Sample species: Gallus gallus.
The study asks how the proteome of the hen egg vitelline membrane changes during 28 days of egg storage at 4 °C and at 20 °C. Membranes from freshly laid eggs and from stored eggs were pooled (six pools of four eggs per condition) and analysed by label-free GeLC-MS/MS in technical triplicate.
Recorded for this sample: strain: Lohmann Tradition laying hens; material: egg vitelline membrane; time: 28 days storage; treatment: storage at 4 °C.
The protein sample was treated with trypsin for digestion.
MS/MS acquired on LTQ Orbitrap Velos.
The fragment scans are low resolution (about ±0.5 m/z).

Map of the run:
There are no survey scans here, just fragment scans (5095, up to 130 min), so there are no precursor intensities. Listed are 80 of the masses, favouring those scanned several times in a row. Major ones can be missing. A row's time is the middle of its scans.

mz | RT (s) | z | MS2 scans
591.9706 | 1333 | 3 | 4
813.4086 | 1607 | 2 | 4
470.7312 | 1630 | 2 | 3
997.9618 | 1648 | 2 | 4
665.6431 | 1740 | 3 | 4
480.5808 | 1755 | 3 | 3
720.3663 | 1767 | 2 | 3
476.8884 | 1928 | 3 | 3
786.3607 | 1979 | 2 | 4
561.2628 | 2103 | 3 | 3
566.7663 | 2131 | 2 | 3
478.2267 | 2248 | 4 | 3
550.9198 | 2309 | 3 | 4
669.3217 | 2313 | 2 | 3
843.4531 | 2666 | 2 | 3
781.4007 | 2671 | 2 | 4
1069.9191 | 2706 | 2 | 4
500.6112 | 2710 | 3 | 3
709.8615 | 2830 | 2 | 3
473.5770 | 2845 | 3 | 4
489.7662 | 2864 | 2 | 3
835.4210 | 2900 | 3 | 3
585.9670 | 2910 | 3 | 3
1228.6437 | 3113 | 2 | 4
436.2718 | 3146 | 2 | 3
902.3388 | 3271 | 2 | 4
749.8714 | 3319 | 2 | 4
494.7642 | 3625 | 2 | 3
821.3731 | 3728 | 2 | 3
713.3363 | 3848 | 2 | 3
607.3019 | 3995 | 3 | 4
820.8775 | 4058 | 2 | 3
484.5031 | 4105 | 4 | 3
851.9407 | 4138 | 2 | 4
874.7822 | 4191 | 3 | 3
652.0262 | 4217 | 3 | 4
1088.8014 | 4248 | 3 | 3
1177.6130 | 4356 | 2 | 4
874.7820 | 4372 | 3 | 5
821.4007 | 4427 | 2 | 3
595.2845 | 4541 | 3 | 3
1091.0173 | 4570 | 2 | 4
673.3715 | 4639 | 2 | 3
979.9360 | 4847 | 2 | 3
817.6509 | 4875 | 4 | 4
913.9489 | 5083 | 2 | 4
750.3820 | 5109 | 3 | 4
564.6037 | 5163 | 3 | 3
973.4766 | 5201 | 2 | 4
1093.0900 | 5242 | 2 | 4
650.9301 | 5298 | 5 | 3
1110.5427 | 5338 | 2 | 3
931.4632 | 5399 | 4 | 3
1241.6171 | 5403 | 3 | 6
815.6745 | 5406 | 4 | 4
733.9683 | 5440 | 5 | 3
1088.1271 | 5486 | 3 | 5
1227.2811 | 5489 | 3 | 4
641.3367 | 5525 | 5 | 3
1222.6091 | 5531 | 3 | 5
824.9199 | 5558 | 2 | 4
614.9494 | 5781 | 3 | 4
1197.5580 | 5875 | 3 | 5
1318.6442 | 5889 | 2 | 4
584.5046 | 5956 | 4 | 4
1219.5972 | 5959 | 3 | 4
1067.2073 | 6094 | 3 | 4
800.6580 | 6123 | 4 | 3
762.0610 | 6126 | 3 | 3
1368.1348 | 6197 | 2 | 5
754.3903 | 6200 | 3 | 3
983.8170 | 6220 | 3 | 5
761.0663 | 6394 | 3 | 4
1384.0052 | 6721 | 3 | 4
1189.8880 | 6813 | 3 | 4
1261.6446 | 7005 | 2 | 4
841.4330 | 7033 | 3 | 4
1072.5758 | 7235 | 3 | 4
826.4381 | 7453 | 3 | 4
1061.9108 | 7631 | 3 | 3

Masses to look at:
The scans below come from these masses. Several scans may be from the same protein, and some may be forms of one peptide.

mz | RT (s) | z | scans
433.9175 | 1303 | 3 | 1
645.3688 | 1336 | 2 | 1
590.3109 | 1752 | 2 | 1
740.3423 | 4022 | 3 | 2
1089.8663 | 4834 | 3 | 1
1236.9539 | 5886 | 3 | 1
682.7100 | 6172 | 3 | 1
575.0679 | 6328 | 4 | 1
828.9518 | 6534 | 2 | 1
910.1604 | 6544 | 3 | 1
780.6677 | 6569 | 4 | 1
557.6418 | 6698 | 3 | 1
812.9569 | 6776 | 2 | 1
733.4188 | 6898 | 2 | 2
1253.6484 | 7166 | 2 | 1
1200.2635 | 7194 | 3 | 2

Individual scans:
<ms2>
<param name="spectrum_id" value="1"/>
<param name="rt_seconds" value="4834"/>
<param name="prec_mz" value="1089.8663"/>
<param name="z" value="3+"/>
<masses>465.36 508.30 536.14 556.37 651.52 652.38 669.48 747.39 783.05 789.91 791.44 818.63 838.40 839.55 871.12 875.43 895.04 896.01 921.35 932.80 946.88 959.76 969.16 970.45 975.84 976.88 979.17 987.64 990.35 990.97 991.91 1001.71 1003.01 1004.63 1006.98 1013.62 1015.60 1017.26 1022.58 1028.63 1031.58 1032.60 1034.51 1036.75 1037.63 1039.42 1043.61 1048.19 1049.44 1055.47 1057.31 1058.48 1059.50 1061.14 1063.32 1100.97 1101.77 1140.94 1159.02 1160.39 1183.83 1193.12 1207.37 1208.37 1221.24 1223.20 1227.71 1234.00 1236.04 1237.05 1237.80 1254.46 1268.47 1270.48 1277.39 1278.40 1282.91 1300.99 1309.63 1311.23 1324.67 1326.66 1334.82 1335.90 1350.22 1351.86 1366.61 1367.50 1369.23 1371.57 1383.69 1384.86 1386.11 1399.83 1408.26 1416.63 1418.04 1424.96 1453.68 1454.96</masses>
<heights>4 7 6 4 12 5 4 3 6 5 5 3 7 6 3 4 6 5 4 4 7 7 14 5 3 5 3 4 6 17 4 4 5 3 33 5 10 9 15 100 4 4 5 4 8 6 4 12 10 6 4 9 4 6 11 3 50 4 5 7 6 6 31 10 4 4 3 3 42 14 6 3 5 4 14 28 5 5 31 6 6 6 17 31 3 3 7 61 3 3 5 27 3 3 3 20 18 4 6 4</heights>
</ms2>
Shortlist:
* ADLHVDM(ox)GPDGNLQLLTSAC(cam)RPTVQAQSTR [near certain]
Peak assignments:
536.14 → b5
651.52 → b6
969.16 → b27^3+
987.64 → y9
1015.60 → y18^2+
1049.44 → b10-18
1063.32 → b20^2+
1207.37 → y22^2+
1236.04 → y23^2+
1309.63 → y24^2+
1416.63 → y26^2+

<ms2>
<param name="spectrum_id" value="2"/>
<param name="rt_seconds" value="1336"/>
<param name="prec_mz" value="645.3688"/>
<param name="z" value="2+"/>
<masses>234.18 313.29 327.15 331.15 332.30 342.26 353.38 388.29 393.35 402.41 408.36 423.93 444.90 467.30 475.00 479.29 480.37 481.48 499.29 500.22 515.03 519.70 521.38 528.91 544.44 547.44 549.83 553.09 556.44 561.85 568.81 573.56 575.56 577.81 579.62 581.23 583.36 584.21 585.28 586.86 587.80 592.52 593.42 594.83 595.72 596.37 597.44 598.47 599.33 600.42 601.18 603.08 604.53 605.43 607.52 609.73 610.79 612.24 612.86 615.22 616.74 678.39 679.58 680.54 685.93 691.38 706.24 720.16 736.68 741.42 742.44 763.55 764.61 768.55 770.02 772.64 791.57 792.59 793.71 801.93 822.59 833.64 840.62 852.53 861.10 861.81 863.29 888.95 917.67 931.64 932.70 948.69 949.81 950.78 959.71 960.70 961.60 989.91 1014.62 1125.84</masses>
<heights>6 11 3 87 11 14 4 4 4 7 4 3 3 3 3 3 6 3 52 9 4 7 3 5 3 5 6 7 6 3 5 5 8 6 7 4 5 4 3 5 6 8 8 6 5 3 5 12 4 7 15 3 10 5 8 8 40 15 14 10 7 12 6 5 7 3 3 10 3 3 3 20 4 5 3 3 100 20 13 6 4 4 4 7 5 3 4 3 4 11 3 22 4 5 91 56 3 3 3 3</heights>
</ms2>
Shortlist:
* GQRPPAALPAPSK [near certain]
Peak assignments:
234.18 → y2
313.29 → y3-18
331.15 → y3
342.26 → b3
402.41 → y4
499.29 → y5
500.22 → y5 isotope
607.52 → b6
612.24 → y6
678.39 → b7
679.58 → b7 isotope
763.55 → a8
791.57 → b8
792.59 → b8 isotope
833.64 → y9-18
931.64 → y10-17 or a10
948.69 → y10
949.81 → y10 isotope
959.71 → b10
960.70 → b10 isotope

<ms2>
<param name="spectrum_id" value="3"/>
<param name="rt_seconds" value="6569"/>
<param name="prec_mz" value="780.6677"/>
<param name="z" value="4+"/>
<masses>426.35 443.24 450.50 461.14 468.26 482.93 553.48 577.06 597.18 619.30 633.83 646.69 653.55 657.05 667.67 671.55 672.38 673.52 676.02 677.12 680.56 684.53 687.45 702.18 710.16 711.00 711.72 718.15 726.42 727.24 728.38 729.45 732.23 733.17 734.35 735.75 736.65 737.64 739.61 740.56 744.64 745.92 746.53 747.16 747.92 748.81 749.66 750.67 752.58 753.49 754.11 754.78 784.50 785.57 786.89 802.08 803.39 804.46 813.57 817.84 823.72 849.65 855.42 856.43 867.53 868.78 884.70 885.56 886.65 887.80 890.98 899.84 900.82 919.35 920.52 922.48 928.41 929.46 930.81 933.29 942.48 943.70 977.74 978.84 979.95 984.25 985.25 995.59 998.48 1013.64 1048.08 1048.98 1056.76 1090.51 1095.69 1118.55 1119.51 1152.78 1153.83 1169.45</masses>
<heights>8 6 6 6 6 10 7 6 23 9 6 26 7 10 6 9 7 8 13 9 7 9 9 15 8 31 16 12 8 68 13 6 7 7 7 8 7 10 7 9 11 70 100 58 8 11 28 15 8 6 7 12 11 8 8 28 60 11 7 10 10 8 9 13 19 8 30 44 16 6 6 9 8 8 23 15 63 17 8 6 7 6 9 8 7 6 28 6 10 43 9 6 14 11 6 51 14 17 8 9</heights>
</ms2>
Shortlist:
* APDC(cam)GGILTPLGLSYLAEVSK(cam)PHAEVVLR [toss-up]
* APDC(cam)GGILTPLGLSYLAEVSKPHAE(cam)VVLR [long shot]
* APDC(cam)GGILTPLGLSYLAEVSKPH(cam)AEVVLR [long shot]
Same sequence; the site is what is uncertain.
Peak assignments for the first candidate:
426.35 → b4-18
646.69 → y11^2+
671.55 → b7
711.00 → y12^2+
745.92 → y20^3+
784.50 → b8
803.39 → y14^2+
823.72 → y7
867.53 → b9-18
884.70 → y15^2+
885.56 → b9
886.65 → b9 isotope
920.52 → y8
928.41 → y16^2+
1095.69 → b11
1118.55 → y20^2+
1152.78 → b12
1153.83 → b12 isotope

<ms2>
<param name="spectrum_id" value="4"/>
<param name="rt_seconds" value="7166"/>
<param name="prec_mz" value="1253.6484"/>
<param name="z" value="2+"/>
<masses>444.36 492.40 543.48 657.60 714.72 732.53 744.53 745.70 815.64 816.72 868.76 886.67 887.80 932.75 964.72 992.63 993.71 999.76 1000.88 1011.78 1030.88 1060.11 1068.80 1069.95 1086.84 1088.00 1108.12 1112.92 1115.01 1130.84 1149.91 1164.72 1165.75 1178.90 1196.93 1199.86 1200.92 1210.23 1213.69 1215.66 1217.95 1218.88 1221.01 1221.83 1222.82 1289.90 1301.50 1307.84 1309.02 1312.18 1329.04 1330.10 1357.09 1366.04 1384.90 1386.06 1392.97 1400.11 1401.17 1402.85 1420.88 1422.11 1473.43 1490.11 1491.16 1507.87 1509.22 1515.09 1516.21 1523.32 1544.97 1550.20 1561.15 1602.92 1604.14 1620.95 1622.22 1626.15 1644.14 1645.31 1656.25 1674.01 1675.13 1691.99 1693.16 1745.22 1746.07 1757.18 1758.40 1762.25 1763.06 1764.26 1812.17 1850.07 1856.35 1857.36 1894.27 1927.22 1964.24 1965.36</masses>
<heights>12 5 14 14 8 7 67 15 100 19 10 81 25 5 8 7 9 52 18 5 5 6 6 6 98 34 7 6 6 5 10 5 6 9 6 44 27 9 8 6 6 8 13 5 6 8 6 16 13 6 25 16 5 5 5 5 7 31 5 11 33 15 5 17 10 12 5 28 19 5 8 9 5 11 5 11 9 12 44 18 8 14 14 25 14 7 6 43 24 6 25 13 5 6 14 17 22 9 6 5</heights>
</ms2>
Shortlist:
* MM(ox)ISTAVIEDAELSLAASNVGLVR [likely]
* M(ox)MISTAVIEDAELSLAASNVGLVR [long shot]
Same sequence; the site is what is uncertain.
Peak assignments for the first candidate:
444.36 → y4
543.48 → y5
657.60 → y6
732.53 → b7-18
744.53 → y7
745.70 → y7 isotope
815.64 → y8
816.72 → y8 isotope
868.76 → y9-18
886.67 → y9
887.80 → y9 isotope
964.72 → a9
992.63 → b9
999.76 → y10
1000.88 → y10 isotope
1068.80 → y11-18
1086.84 → y11
1088.00 → y11 isotope
1115.01 → y22^2+
1199.86 → y12
1200.92 → y12 isotope
1289.90 → b12-18
1307.84 → b12
1309.02 → b12 isotope
1329.04 → y13
1330.10 → y13 isotope
1400.11 → y14
1401.17 → y14 isotope
1402.85 → b13-18
1420.88 → b13
1507.87 → b14
1515.09 → y15
1516.21 → y15 isotope
1602.92 → b15-18
1620.95 → b15
1644.14 → y16
1645.31 → y16 isotope
1674.01 → b16-18
1675.13 → b16-18 isotope
1691.99 → b16
1693.16 → b16 isotope
1757.18 → y17
1763.06 → b17
1850.07 → b18
1927.22 → y19
1964.24 → b19
1965.36 → b19 isotope

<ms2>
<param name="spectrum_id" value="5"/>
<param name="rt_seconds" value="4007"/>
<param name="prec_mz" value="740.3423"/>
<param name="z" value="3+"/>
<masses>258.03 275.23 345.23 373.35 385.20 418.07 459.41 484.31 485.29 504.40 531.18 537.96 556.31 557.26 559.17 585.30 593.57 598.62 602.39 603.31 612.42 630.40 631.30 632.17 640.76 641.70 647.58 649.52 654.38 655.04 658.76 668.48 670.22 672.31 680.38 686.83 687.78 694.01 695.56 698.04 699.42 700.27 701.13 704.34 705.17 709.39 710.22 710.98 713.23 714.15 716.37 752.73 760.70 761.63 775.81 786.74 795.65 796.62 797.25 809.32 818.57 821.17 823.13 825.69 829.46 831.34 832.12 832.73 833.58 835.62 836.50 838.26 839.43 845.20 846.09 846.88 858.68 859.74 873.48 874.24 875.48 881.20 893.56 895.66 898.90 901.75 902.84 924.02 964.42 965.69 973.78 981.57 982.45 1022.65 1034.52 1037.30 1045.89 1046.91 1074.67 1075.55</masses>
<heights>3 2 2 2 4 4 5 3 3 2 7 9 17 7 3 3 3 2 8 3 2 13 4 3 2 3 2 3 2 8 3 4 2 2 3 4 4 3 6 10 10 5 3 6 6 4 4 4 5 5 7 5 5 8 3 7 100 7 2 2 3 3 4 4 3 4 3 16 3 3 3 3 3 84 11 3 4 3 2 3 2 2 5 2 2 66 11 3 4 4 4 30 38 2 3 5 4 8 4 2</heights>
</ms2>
Shortlist:
* AGEC(cam)LVLC(cam)LEDKDC(cam)PPSQK [near certain]
Peak assignments:
275.23 → y2
418.07 → b4
531.18 → b5
537.96 → y9^2+
556.31 → y5
557.26 → y5 isotope
602.39 → y10^2+
630.40 → b6
631.30 → b6 isotope
698.04 → y17^3+
699.42 → y6-17
700.27 → y6-17 isotope
716.37 → y6
795.65 → y13^2+
831.34 → y7
832.73 → b14^2+
845.20 → y14^2+
901.75 → y15^2+
981.57 → y16^2+

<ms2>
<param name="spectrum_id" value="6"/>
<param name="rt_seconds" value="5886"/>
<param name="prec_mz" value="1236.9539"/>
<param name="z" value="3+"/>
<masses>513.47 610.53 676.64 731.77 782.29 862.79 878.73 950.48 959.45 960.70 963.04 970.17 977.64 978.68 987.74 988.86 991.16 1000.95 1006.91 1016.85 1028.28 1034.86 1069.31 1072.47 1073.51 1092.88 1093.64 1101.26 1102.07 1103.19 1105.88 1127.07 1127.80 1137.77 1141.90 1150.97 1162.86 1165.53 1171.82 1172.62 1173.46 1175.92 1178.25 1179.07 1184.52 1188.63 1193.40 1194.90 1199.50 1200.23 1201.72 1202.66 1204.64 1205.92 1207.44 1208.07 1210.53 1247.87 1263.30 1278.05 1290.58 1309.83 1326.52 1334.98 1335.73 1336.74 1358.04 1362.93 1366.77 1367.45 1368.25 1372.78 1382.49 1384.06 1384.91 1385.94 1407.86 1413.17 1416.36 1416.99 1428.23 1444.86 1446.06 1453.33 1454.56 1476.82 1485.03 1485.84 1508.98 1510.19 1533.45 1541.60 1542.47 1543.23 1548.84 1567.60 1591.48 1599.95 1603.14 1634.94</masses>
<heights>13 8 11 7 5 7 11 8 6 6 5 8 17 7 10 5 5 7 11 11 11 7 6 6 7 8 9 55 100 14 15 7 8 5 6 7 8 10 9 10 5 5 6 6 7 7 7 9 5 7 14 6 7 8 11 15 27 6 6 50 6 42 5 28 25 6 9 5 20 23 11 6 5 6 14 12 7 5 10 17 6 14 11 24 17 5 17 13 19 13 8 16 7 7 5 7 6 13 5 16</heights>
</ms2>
Against scan 1, this peptide measures about 441.26 Da heavier. Shared peaks include that scan's y9, y22^2+ and y26^2+. Moved by the same mass: scan 1's b5 to 977.64 (b9 here).
Shortlist:
* ISIQADLHVDM(ox)GPDGNLQLLTSAC(cam)RPTVQAQSTR [very likely]
Peak assignments:
513.47 → b5
610.53 → b6-18
878.73 → b8
977.64 → b9
978.68 → b9 isotope
987.74 → y9
988.86 → y9 isotope
1028.28 → y28^3+
1101.26 → y20^2+
1194.90 → b23-18^2+
1207.44 → y22^2+
1366.77 → y25^2+
1416.36 → y26^2+
1444.86 → y13-17
1485.03 → y27^2+
1508.98 → b14
1541.60 → y28^2+
1548.84 → b15-17

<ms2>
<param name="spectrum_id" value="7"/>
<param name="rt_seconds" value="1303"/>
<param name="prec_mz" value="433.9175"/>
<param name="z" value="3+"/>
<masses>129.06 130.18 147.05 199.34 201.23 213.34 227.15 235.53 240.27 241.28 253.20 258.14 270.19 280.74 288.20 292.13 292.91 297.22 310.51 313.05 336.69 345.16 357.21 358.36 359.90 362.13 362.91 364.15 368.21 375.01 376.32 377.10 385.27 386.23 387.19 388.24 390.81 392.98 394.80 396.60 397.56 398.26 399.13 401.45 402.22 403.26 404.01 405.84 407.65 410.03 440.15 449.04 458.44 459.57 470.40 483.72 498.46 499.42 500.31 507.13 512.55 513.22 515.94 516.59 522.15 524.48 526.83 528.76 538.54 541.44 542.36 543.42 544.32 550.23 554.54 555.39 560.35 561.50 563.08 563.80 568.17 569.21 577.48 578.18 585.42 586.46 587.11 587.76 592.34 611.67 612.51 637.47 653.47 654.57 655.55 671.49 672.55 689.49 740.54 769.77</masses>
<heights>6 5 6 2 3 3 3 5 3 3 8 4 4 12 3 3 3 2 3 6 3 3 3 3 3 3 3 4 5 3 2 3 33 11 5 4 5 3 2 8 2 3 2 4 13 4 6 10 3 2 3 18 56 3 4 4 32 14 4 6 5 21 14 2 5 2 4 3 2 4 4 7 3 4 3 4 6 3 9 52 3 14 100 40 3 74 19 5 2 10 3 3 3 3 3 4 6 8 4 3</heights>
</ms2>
Shortlist:
* IRDLLERQEK [near certain]
Peak assignments:
253.20 → b2-17
280.74 → y4^2+
385.27 → b3
386.23 → b3 isotope
402.22 → y6^2+
449.04 → b7^2+
458.44 → y7^2+
498.46 → b4
499.42 → b4 isotope
513.22 → b8^2+
515.94 → y8^2+
560.35 → y4
561.50 → y4 isotope
577.48 → b9^2+
611.67 → b5
612.51 → b5 isotope
689.49 → y5
740.54 → b6

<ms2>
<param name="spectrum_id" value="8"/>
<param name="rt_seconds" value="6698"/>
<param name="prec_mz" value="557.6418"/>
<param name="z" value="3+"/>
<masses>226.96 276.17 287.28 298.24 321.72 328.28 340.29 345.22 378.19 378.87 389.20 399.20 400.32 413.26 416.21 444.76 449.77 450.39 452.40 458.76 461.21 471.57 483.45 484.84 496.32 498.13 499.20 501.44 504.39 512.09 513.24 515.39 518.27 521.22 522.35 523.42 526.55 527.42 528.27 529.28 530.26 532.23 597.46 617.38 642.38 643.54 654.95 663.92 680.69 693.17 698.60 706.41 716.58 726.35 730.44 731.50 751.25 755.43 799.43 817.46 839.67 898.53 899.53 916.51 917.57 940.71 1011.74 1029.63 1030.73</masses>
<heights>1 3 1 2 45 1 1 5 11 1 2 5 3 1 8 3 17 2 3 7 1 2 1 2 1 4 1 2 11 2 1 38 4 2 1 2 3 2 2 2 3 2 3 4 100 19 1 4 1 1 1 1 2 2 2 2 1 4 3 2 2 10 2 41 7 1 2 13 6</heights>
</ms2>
Shortlist:
* VADLW(diox)LSVIPEAGLR [very likely]
Peak assignments:
321.72 → y6^2+
345.22 → y3
378.19 → y7^2+
416.21 → y4
449.77 → b8-18^2+
458.76 → b8^2+
515.39 → b9^2+
617.38 → b5
642.38 → y6
643.54 → y6 isotope
663.92 → b12^2+
755.43 → y7
799.43 → b7-18
817.46 → b7
898.53 → b8-18
899.53 → b8-18 isotope
916.51 → b8
917.57 → b8 isotope
1029.63 → b9
1030.73 → b9 isotope

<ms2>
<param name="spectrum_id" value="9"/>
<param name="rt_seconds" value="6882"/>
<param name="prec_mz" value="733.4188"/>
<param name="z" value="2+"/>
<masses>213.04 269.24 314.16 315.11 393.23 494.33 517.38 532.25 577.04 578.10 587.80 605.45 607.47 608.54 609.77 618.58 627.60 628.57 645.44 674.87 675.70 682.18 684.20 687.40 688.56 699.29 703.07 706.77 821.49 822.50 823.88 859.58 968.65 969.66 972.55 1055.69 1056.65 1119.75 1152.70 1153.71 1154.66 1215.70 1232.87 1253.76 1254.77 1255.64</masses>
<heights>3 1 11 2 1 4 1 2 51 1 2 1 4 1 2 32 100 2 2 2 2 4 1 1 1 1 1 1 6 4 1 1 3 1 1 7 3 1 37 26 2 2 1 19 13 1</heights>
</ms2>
Shortlist:
* VITPSFVDIFISK [near certain]
Peak assignments:
314.16 → b3
494.33 → y4
577.04 → y10^2+
607.47 → y5
608.54 → y5 isotope
618.58 → y11-18^2+
627.60 → y11^2+
645.44 → b6
674.87 → y12-18^2+
821.49 → y7
968.65 → y8
969.66 → y8 isotope
1055.69 → y9
1056.65 → y9 isotope
1152.70 → y10
1153.71 → y10 isotope
1253.76 → y11
1254.77 → y11 isotope

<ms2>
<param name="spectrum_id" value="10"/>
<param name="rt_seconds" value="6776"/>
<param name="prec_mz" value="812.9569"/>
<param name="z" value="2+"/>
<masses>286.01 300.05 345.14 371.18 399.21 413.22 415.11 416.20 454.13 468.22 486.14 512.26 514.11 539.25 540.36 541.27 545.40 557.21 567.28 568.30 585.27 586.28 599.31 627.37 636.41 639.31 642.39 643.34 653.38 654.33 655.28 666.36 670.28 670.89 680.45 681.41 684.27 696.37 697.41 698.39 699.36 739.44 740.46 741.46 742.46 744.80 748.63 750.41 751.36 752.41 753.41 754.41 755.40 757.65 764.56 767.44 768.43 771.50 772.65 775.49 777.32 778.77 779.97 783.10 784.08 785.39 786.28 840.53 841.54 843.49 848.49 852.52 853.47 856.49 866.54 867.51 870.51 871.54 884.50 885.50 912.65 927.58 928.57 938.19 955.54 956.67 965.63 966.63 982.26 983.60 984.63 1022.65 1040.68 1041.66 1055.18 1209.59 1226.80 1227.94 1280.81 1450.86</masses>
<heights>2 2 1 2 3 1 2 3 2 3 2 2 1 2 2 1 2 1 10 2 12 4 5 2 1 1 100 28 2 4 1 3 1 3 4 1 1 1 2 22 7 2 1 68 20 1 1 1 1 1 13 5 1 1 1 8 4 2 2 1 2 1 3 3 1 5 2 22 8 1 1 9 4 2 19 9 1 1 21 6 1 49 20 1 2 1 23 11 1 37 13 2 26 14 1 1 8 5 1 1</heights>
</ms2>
Shortlist:
* VADLWLSVVPEAGLR [near certain]
Peak assignments:
399.21 → b4
416.20 → y4
567.28 → b5-18
585.27 → b5
586.28 → b5 isotope
642.39 → y6
643.34 → y6 isotope
680.45 → b6-18
681.41 → b6-18 isotope
698.39 → b6
699.36 → b6 isotope
741.46 → y7
742.46 → y7 isotope
767.44 → b7-18
785.39 → b7
786.28 → b7 isotope
840.53 → y8
841.54 → y8 isotope
866.54 → b8-18
867.51 → b8-18 isotope
884.50 → b8
885.50 → b8 isotope
927.58 → y9
928.57 → y9 isotope
955.54 → a9
965.63 → b9-18
966.63 → b9-18 isotope
983.60 → b9
984.63 → b9 isotope
1040.68 → y10
1041.66 → y10 isotope
1226.80 → y11
1227.94 → y11 isotope

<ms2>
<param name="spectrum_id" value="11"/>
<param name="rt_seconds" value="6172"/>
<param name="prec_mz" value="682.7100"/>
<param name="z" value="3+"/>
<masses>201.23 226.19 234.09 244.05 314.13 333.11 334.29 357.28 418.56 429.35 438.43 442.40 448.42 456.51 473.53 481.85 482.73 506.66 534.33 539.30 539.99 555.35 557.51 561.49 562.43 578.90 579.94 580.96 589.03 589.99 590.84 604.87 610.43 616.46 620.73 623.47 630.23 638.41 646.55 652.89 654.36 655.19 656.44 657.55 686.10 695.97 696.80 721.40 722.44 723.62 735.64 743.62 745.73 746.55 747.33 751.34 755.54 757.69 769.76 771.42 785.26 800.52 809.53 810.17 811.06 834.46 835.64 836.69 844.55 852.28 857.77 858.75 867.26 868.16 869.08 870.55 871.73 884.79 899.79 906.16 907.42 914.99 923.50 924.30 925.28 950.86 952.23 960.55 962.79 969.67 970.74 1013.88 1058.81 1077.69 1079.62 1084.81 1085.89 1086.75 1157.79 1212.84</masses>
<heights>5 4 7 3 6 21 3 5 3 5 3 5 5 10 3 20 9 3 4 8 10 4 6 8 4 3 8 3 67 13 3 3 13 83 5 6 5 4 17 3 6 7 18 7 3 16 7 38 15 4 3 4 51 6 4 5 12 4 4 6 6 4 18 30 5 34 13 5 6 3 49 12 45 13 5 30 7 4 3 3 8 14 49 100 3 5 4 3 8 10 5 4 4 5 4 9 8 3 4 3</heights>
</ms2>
Shortlist:
* SILDKVVDVDKLC(cam)LDVSK [near certain]
Peak assignments:
201.23 → b2
234.09 → y2
333.11 → y3
429.35 → b4
448.42 → y4
481.85 → y8^2+
539.30 → y9^2+ or b5-18
557.51 → b5
561.49 → y5
562.43 → y5 isotope
579.94 → y10-18^2+
589.03 → y10^2+
616.46 → y16^3+
638.41 → b6-18
646.55 → y11^2+
656.44 → b6
657.55 → b6 isotope
695.97 → y12^2+
721.40 → y6
722.44 → y6 isotope
745.73 → y13^2+
755.54 → b7
809.53 → y14^2+
834.46 → y7
835.64 → y7 isotope
857.77 → b15^2+
867.26 → y15^2+
870.55 → b8
871.73 → b8 isotope
907.42 → b16^2+
914.99 → y16-17^2+ or y16-18^2+
923.50 → y16^2+
969.67 → b9
970.74 → b9 isotope
1077.69 → y9
1212.84 → b11

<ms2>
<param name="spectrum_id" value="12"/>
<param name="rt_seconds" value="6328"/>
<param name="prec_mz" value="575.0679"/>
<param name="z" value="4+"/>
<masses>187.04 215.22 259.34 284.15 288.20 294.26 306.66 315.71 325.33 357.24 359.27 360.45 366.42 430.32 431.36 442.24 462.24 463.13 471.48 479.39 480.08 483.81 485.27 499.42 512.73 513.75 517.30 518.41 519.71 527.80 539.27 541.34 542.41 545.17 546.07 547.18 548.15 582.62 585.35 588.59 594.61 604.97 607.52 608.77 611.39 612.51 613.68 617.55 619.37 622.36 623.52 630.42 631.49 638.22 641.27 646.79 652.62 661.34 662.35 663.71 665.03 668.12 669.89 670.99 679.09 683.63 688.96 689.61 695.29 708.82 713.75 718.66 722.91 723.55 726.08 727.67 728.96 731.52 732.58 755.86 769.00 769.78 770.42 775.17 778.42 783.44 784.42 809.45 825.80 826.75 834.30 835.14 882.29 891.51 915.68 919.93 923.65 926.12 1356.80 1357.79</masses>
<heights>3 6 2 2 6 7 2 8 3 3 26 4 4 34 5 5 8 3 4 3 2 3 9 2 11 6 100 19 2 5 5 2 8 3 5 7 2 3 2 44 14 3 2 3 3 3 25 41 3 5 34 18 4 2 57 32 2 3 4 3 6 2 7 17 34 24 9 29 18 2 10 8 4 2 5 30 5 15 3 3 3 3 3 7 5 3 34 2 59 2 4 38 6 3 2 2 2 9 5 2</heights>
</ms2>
Shortlist:
* ITQVGSLYHEDLPITLSAALR [near certain]
Peak assignments:
215.22 → b2
288.20 → y2
315.71 → y6^2+
359.27 → y3
360.45 → y3 isotope
430.32 → y4
431.36 → y4 isotope
442.24 → b4
517.30 → y5
518.41 → y5 isotope
585.35 → y11^2+
622.36 → b11^2+
630.42 → y6
631.49 → y6 isotope
679.09 → b12^2+
695.29 → y19^3+
718.66 → y13^2+ or b13-18^2+
727.67 → b13^2+
731.52 → y7
732.58 → y7 isotope
1356.80 → b12
1357.79 → b12 isotope

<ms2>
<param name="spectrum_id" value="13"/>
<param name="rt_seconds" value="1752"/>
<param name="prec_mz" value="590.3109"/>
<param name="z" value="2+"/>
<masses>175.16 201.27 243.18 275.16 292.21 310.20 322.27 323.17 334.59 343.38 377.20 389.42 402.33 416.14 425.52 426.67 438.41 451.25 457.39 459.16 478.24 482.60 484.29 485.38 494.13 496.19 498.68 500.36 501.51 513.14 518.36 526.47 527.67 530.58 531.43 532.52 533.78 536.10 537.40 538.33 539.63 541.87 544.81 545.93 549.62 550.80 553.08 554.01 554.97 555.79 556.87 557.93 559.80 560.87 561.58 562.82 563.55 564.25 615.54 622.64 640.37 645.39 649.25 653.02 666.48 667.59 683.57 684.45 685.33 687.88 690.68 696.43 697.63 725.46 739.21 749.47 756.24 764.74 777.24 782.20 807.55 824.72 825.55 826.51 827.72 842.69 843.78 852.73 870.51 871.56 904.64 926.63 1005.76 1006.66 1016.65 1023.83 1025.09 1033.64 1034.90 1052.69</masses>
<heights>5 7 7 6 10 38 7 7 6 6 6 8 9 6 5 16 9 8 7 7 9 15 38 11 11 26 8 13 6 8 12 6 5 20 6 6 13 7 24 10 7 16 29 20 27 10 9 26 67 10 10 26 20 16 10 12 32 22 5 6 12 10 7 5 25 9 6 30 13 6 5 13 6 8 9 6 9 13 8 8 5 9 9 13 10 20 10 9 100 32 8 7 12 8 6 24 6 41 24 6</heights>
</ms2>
Shortlist:
* RPTEVTWYK [near certain]
Peak assignments:
292.21 → y2-18 or b5^2+
310.20 → y2
484.29 → b4
485.38 → b4 isotope
496.19 → y3
666.48 → b6-18
667.59 → b6-18 isotope
684.45 → b6
685.33 → b6 isotope
696.43 → y5
697.63 → y5 isotope
807.55 → y6-18
870.51 → b7
871.56 → b7 isotope
926.63 → y7
1033.64 → b8

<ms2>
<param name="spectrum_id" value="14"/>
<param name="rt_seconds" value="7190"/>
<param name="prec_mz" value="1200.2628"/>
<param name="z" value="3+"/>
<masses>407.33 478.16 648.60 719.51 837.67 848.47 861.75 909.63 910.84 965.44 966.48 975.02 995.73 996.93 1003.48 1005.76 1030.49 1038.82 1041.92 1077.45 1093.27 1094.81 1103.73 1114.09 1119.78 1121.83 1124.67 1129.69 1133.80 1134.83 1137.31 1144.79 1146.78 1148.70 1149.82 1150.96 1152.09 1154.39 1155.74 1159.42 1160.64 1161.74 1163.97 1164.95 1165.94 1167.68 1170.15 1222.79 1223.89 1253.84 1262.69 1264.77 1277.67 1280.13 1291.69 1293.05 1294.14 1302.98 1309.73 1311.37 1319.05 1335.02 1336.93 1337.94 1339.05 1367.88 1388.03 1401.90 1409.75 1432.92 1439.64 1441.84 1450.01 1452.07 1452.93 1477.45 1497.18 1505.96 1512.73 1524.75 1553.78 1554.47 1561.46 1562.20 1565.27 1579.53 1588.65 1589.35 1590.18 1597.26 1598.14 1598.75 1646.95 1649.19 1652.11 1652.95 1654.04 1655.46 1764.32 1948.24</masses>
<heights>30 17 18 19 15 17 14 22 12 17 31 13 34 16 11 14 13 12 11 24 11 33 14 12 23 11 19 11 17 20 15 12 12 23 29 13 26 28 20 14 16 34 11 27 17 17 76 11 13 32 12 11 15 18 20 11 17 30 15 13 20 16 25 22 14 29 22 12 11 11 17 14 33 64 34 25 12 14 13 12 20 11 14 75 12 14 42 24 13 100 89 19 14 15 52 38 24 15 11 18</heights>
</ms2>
Shortlist:
* ATYLDC(cam)IKAIANNEADAISLDGGQVFEAGLAPYK [near certain]
Peak assignments:
407.33 → y3
648.60 → y6
719.51 → y7
837.67 → b7
995.73 → y9
1094.81 → y10
1121.83 → a10
1149.82 → b10
1150.96 → b10 isotope
1222.79 → y11
1302.98 → b25^2+
1335.02 → b12
1336.93 → y13
1337.94 → y13 isotope
1452.07 → y14
1452.93 → y14 isotope
1561.46 → b30^2+
1597.26 → b31^2+
1652.11 → y16
1652.95 → y16 isotope
1948.24 → b18

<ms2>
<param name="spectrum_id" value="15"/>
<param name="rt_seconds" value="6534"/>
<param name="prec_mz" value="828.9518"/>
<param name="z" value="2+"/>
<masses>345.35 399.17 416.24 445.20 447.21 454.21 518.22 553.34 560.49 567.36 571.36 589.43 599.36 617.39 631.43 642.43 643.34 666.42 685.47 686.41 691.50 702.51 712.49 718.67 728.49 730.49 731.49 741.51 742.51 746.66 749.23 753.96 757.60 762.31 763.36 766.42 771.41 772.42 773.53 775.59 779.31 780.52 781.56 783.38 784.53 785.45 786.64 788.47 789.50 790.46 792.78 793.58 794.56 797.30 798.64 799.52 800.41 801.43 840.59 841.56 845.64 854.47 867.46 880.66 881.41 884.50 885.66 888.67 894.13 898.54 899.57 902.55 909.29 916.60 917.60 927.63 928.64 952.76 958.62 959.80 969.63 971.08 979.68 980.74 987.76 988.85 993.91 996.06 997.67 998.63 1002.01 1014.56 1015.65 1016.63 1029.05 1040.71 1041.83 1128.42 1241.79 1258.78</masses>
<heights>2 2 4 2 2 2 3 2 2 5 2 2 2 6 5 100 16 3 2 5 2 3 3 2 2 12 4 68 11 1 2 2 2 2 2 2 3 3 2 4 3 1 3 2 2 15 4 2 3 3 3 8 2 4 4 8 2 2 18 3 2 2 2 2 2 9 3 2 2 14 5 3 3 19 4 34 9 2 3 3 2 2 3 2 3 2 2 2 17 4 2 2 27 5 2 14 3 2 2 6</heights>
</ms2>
Against scan 10, this peptide measures about 31.99 Da heavier. Shared peaks include that scan's y6, y7, y8, y9 and y10. Moved by the same mass: scan 10's b5 to 617.39, b6 to 730.49, b8 to 916.60, b9 to 1015.65, y11 to 1258.78.
Shortlist:
* VADLW(diox)LSVVPEAGLR [very likely]
Peak assignments:
617.39 → b5
642.43 → y6
643.34 → y6 isotope
702.51 → a6
712.49 → b6-18
730.49 → b6
731.49 → b6 isotope
741.51 → y7
742.51 → y7 isotope
789.50 → a7
799.52 → b7-18
800.41 → b7-18 isotope
840.59 → y8
841.56 → y8 isotope
898.54 → b8-18
899.57 → b8-18 isotope
916.60 → b8
917.60 → b8 isotope
927.63 → y9
928.64 → y9 isotope
997.67 → b9-18
998.63 → b9-18 isotope
1015.65 → b9
1016.63 → b9 isotope
1040.71 → y10
1041.83 → y10 isotope
1258.78 → y11

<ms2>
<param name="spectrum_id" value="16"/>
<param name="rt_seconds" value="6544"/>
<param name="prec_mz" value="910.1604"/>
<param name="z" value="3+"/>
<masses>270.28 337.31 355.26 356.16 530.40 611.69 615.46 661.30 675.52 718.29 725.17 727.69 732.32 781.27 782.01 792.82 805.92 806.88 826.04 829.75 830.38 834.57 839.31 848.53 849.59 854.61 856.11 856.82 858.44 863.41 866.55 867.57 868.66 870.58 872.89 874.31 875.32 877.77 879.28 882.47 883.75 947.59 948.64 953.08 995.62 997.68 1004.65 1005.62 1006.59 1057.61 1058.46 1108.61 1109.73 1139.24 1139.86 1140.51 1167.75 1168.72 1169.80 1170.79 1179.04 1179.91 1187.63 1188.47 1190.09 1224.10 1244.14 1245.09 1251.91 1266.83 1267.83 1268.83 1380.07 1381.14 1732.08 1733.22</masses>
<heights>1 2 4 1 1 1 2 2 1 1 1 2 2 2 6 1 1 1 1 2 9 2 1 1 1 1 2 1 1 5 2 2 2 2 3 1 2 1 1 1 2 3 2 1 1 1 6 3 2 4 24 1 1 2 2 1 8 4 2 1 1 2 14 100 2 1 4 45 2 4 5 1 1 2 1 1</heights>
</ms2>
Shortlist:
* IKLPYPWVGTGHLVYGGYLYYIR [near certain]
Peak assignments:
355.26 → b3
732.32 → b13^2+
863.41 → b15^2+
866.55 → y15^2+
870.58 → a7
872.89 → y22^3+
947.59 → y7
948.64 → y7 isotope
1004.65 → y8
1005.62 → y8 isotope
1057.61 → y18^2+
1058.46 → b19^2+
1167.75 → y9
1168.72 → y9 isotope
1187.63 → y20^2+
1244.14 → y21^2+
1266.83 → y10

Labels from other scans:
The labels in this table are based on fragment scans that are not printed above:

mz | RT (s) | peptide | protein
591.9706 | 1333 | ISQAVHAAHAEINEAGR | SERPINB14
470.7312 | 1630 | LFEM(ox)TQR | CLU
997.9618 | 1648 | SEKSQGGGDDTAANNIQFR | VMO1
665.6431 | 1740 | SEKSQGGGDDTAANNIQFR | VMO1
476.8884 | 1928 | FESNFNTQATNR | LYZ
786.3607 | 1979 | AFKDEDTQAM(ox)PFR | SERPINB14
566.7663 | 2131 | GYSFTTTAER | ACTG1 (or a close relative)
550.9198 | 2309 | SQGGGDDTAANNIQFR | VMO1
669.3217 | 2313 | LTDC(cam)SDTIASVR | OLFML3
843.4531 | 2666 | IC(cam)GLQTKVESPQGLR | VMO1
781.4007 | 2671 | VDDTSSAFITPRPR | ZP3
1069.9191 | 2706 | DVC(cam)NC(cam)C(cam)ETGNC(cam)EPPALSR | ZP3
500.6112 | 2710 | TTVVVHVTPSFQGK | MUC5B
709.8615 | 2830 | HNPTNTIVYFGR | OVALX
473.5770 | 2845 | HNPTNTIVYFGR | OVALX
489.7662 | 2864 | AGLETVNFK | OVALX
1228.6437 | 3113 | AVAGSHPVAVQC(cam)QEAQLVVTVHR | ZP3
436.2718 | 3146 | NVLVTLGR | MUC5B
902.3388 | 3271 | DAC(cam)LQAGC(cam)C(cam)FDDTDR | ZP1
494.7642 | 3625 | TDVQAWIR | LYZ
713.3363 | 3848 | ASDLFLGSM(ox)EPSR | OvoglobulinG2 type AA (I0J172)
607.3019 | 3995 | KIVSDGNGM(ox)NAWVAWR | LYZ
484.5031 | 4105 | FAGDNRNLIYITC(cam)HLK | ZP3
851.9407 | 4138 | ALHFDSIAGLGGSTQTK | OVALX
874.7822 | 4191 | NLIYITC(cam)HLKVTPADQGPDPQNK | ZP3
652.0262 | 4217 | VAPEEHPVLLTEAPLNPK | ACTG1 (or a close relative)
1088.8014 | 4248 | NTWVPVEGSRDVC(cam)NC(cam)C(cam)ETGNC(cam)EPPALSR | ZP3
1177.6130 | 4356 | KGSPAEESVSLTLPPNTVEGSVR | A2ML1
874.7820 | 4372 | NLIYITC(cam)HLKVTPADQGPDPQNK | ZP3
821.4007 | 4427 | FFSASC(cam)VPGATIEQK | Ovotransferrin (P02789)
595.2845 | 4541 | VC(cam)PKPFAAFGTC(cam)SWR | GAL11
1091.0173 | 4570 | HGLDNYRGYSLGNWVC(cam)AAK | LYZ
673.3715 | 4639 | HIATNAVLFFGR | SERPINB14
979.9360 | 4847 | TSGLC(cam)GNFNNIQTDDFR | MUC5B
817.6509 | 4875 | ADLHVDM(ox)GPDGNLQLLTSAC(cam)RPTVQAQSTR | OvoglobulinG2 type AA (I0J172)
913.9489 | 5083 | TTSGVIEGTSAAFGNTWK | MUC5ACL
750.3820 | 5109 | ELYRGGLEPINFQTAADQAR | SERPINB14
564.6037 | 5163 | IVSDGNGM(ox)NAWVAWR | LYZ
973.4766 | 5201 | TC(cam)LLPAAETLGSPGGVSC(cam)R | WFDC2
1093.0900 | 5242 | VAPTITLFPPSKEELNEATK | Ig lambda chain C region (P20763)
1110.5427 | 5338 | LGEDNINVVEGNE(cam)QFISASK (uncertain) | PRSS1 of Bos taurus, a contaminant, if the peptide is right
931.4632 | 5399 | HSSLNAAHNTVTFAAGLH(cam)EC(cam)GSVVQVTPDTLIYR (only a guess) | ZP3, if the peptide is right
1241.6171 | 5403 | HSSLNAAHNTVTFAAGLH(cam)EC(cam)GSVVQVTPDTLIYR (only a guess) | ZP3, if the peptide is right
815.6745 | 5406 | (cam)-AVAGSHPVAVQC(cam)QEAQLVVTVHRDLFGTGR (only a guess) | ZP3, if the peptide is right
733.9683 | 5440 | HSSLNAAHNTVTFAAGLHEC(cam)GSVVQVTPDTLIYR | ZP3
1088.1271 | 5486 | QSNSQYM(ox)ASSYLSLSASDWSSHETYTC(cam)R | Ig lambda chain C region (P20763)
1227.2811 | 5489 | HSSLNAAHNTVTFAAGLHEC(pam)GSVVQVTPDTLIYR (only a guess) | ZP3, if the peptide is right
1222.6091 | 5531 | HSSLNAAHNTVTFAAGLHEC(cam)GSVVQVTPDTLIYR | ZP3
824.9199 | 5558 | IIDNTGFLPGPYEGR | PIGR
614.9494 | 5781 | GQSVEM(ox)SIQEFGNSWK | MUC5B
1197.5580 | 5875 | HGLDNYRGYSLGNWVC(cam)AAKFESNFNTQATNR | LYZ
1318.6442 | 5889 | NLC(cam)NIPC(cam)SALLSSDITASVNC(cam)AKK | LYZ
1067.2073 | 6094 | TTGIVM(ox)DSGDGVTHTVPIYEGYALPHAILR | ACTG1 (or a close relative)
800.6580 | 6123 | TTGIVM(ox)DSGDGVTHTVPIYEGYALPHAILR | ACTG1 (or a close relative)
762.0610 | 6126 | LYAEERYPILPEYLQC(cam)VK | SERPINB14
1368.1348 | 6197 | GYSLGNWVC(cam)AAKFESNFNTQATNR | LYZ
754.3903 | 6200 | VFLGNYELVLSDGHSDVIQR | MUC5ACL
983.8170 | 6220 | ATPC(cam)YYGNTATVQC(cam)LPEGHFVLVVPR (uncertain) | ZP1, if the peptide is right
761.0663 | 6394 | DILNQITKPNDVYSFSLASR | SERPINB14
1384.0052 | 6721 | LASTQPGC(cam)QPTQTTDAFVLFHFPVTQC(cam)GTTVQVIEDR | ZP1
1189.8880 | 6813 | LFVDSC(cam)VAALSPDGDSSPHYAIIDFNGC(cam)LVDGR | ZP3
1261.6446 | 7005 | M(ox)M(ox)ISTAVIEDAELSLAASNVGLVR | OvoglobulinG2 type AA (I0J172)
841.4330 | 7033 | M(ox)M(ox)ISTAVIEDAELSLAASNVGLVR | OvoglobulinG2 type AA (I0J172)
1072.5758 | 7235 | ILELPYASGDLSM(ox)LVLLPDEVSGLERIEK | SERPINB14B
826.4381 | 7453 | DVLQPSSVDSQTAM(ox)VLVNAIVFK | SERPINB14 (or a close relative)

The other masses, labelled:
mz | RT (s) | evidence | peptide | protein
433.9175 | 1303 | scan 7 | IRDLLERQEK | Ovotransferrin (P02789)
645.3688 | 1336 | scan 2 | GQRPPAALPAPSK | WFDC2
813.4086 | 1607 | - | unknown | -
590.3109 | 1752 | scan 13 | RPTEVTWYK | Ig mu chain C region (P01875)
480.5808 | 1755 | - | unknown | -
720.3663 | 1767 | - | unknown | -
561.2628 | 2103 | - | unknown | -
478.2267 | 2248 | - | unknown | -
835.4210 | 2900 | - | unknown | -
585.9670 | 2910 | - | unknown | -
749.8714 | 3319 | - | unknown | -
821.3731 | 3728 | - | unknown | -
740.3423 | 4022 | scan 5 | AGEC(cam)LVLC(cam)LEDKDC(cam)PPSQK | WFDC2
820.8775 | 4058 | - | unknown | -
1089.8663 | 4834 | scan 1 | ADLHVDM(ox)GPDGNLQLLTSAC(cam)RPTVQAQSTR | OvoglobulinG2 type AA (I0J172)
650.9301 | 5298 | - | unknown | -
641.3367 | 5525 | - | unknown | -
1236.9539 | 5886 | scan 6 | ISIQADLHVDM(ox)GPDGNLQLLTSAC(cam)RPTVQAQSTR | OvoglobulinG2 type AA (I0J172)
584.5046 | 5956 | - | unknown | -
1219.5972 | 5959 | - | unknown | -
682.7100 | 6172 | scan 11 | SILDKVVDVDKLC(cam)LDVSK | OvoglobulinG2 type AA (I0J172)
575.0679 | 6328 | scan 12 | ITQVGSLYHEDLPITLSAALR | OvoglobulinG2 type AA (I0J172)
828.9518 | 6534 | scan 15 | VADLW(diox)LSVVPEAGLR | a variant or close relative of OvoglobulinG2 type AA (I0J172)
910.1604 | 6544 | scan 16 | IKLPYPWVGTGHLVYGGYLYYIR | OLFML3
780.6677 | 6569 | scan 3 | APDC(cam)GGILTPLGLSYLAEVSK(cam)PHAEVVLR (only a guess) | OvoglobulinG2 type AA (I0J172), if the peptide is right
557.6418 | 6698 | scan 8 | VADLW(diox)LSVIPEAGLR | OvoglobulinG2 type AA (I0J172)
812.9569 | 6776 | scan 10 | VADLWLSVVPEAGLR | a variant or close relative of OvoglobulinG2 type AA (I0J172)
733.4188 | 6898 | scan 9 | VITPSFVDIFISK | Ig mu chain C region (P01875)
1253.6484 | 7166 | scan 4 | MM(ox)ISTAVIEDAELSLAASNVGLVR (site uncertain) | OvoglobulinG2 type AA (I0J172)
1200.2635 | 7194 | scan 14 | ATYLDC(cam)IKAIANNEADAISLDGGQVFEAGLAPYK | a variant or close relative of Ovotransferrin (P02789)
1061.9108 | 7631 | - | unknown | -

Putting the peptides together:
- Scans 1, 4, 6, 8, 10, 11, 12 and 15: 7 peptides of OvoglobulinG2 type AA (G2, I0J172) or of its close relatives. Scan 3 may belong here too.
- Scans 2 and 5: 2 peptides of WAP four-disulfide core domain 2 (WFDC2, A0A8V0YTD7). These scans cover residues 46-58 and 246-264 of its 282 residues.
- Scans 7 and 14: 2 peptides of Ovotransferrin (P02789) or of its close relatives.
- Scans 9 and 13: 2 peptides of Ig mu chain C region (P01875). These scans cover residues 142-150 and 219-231 of its 446 residues.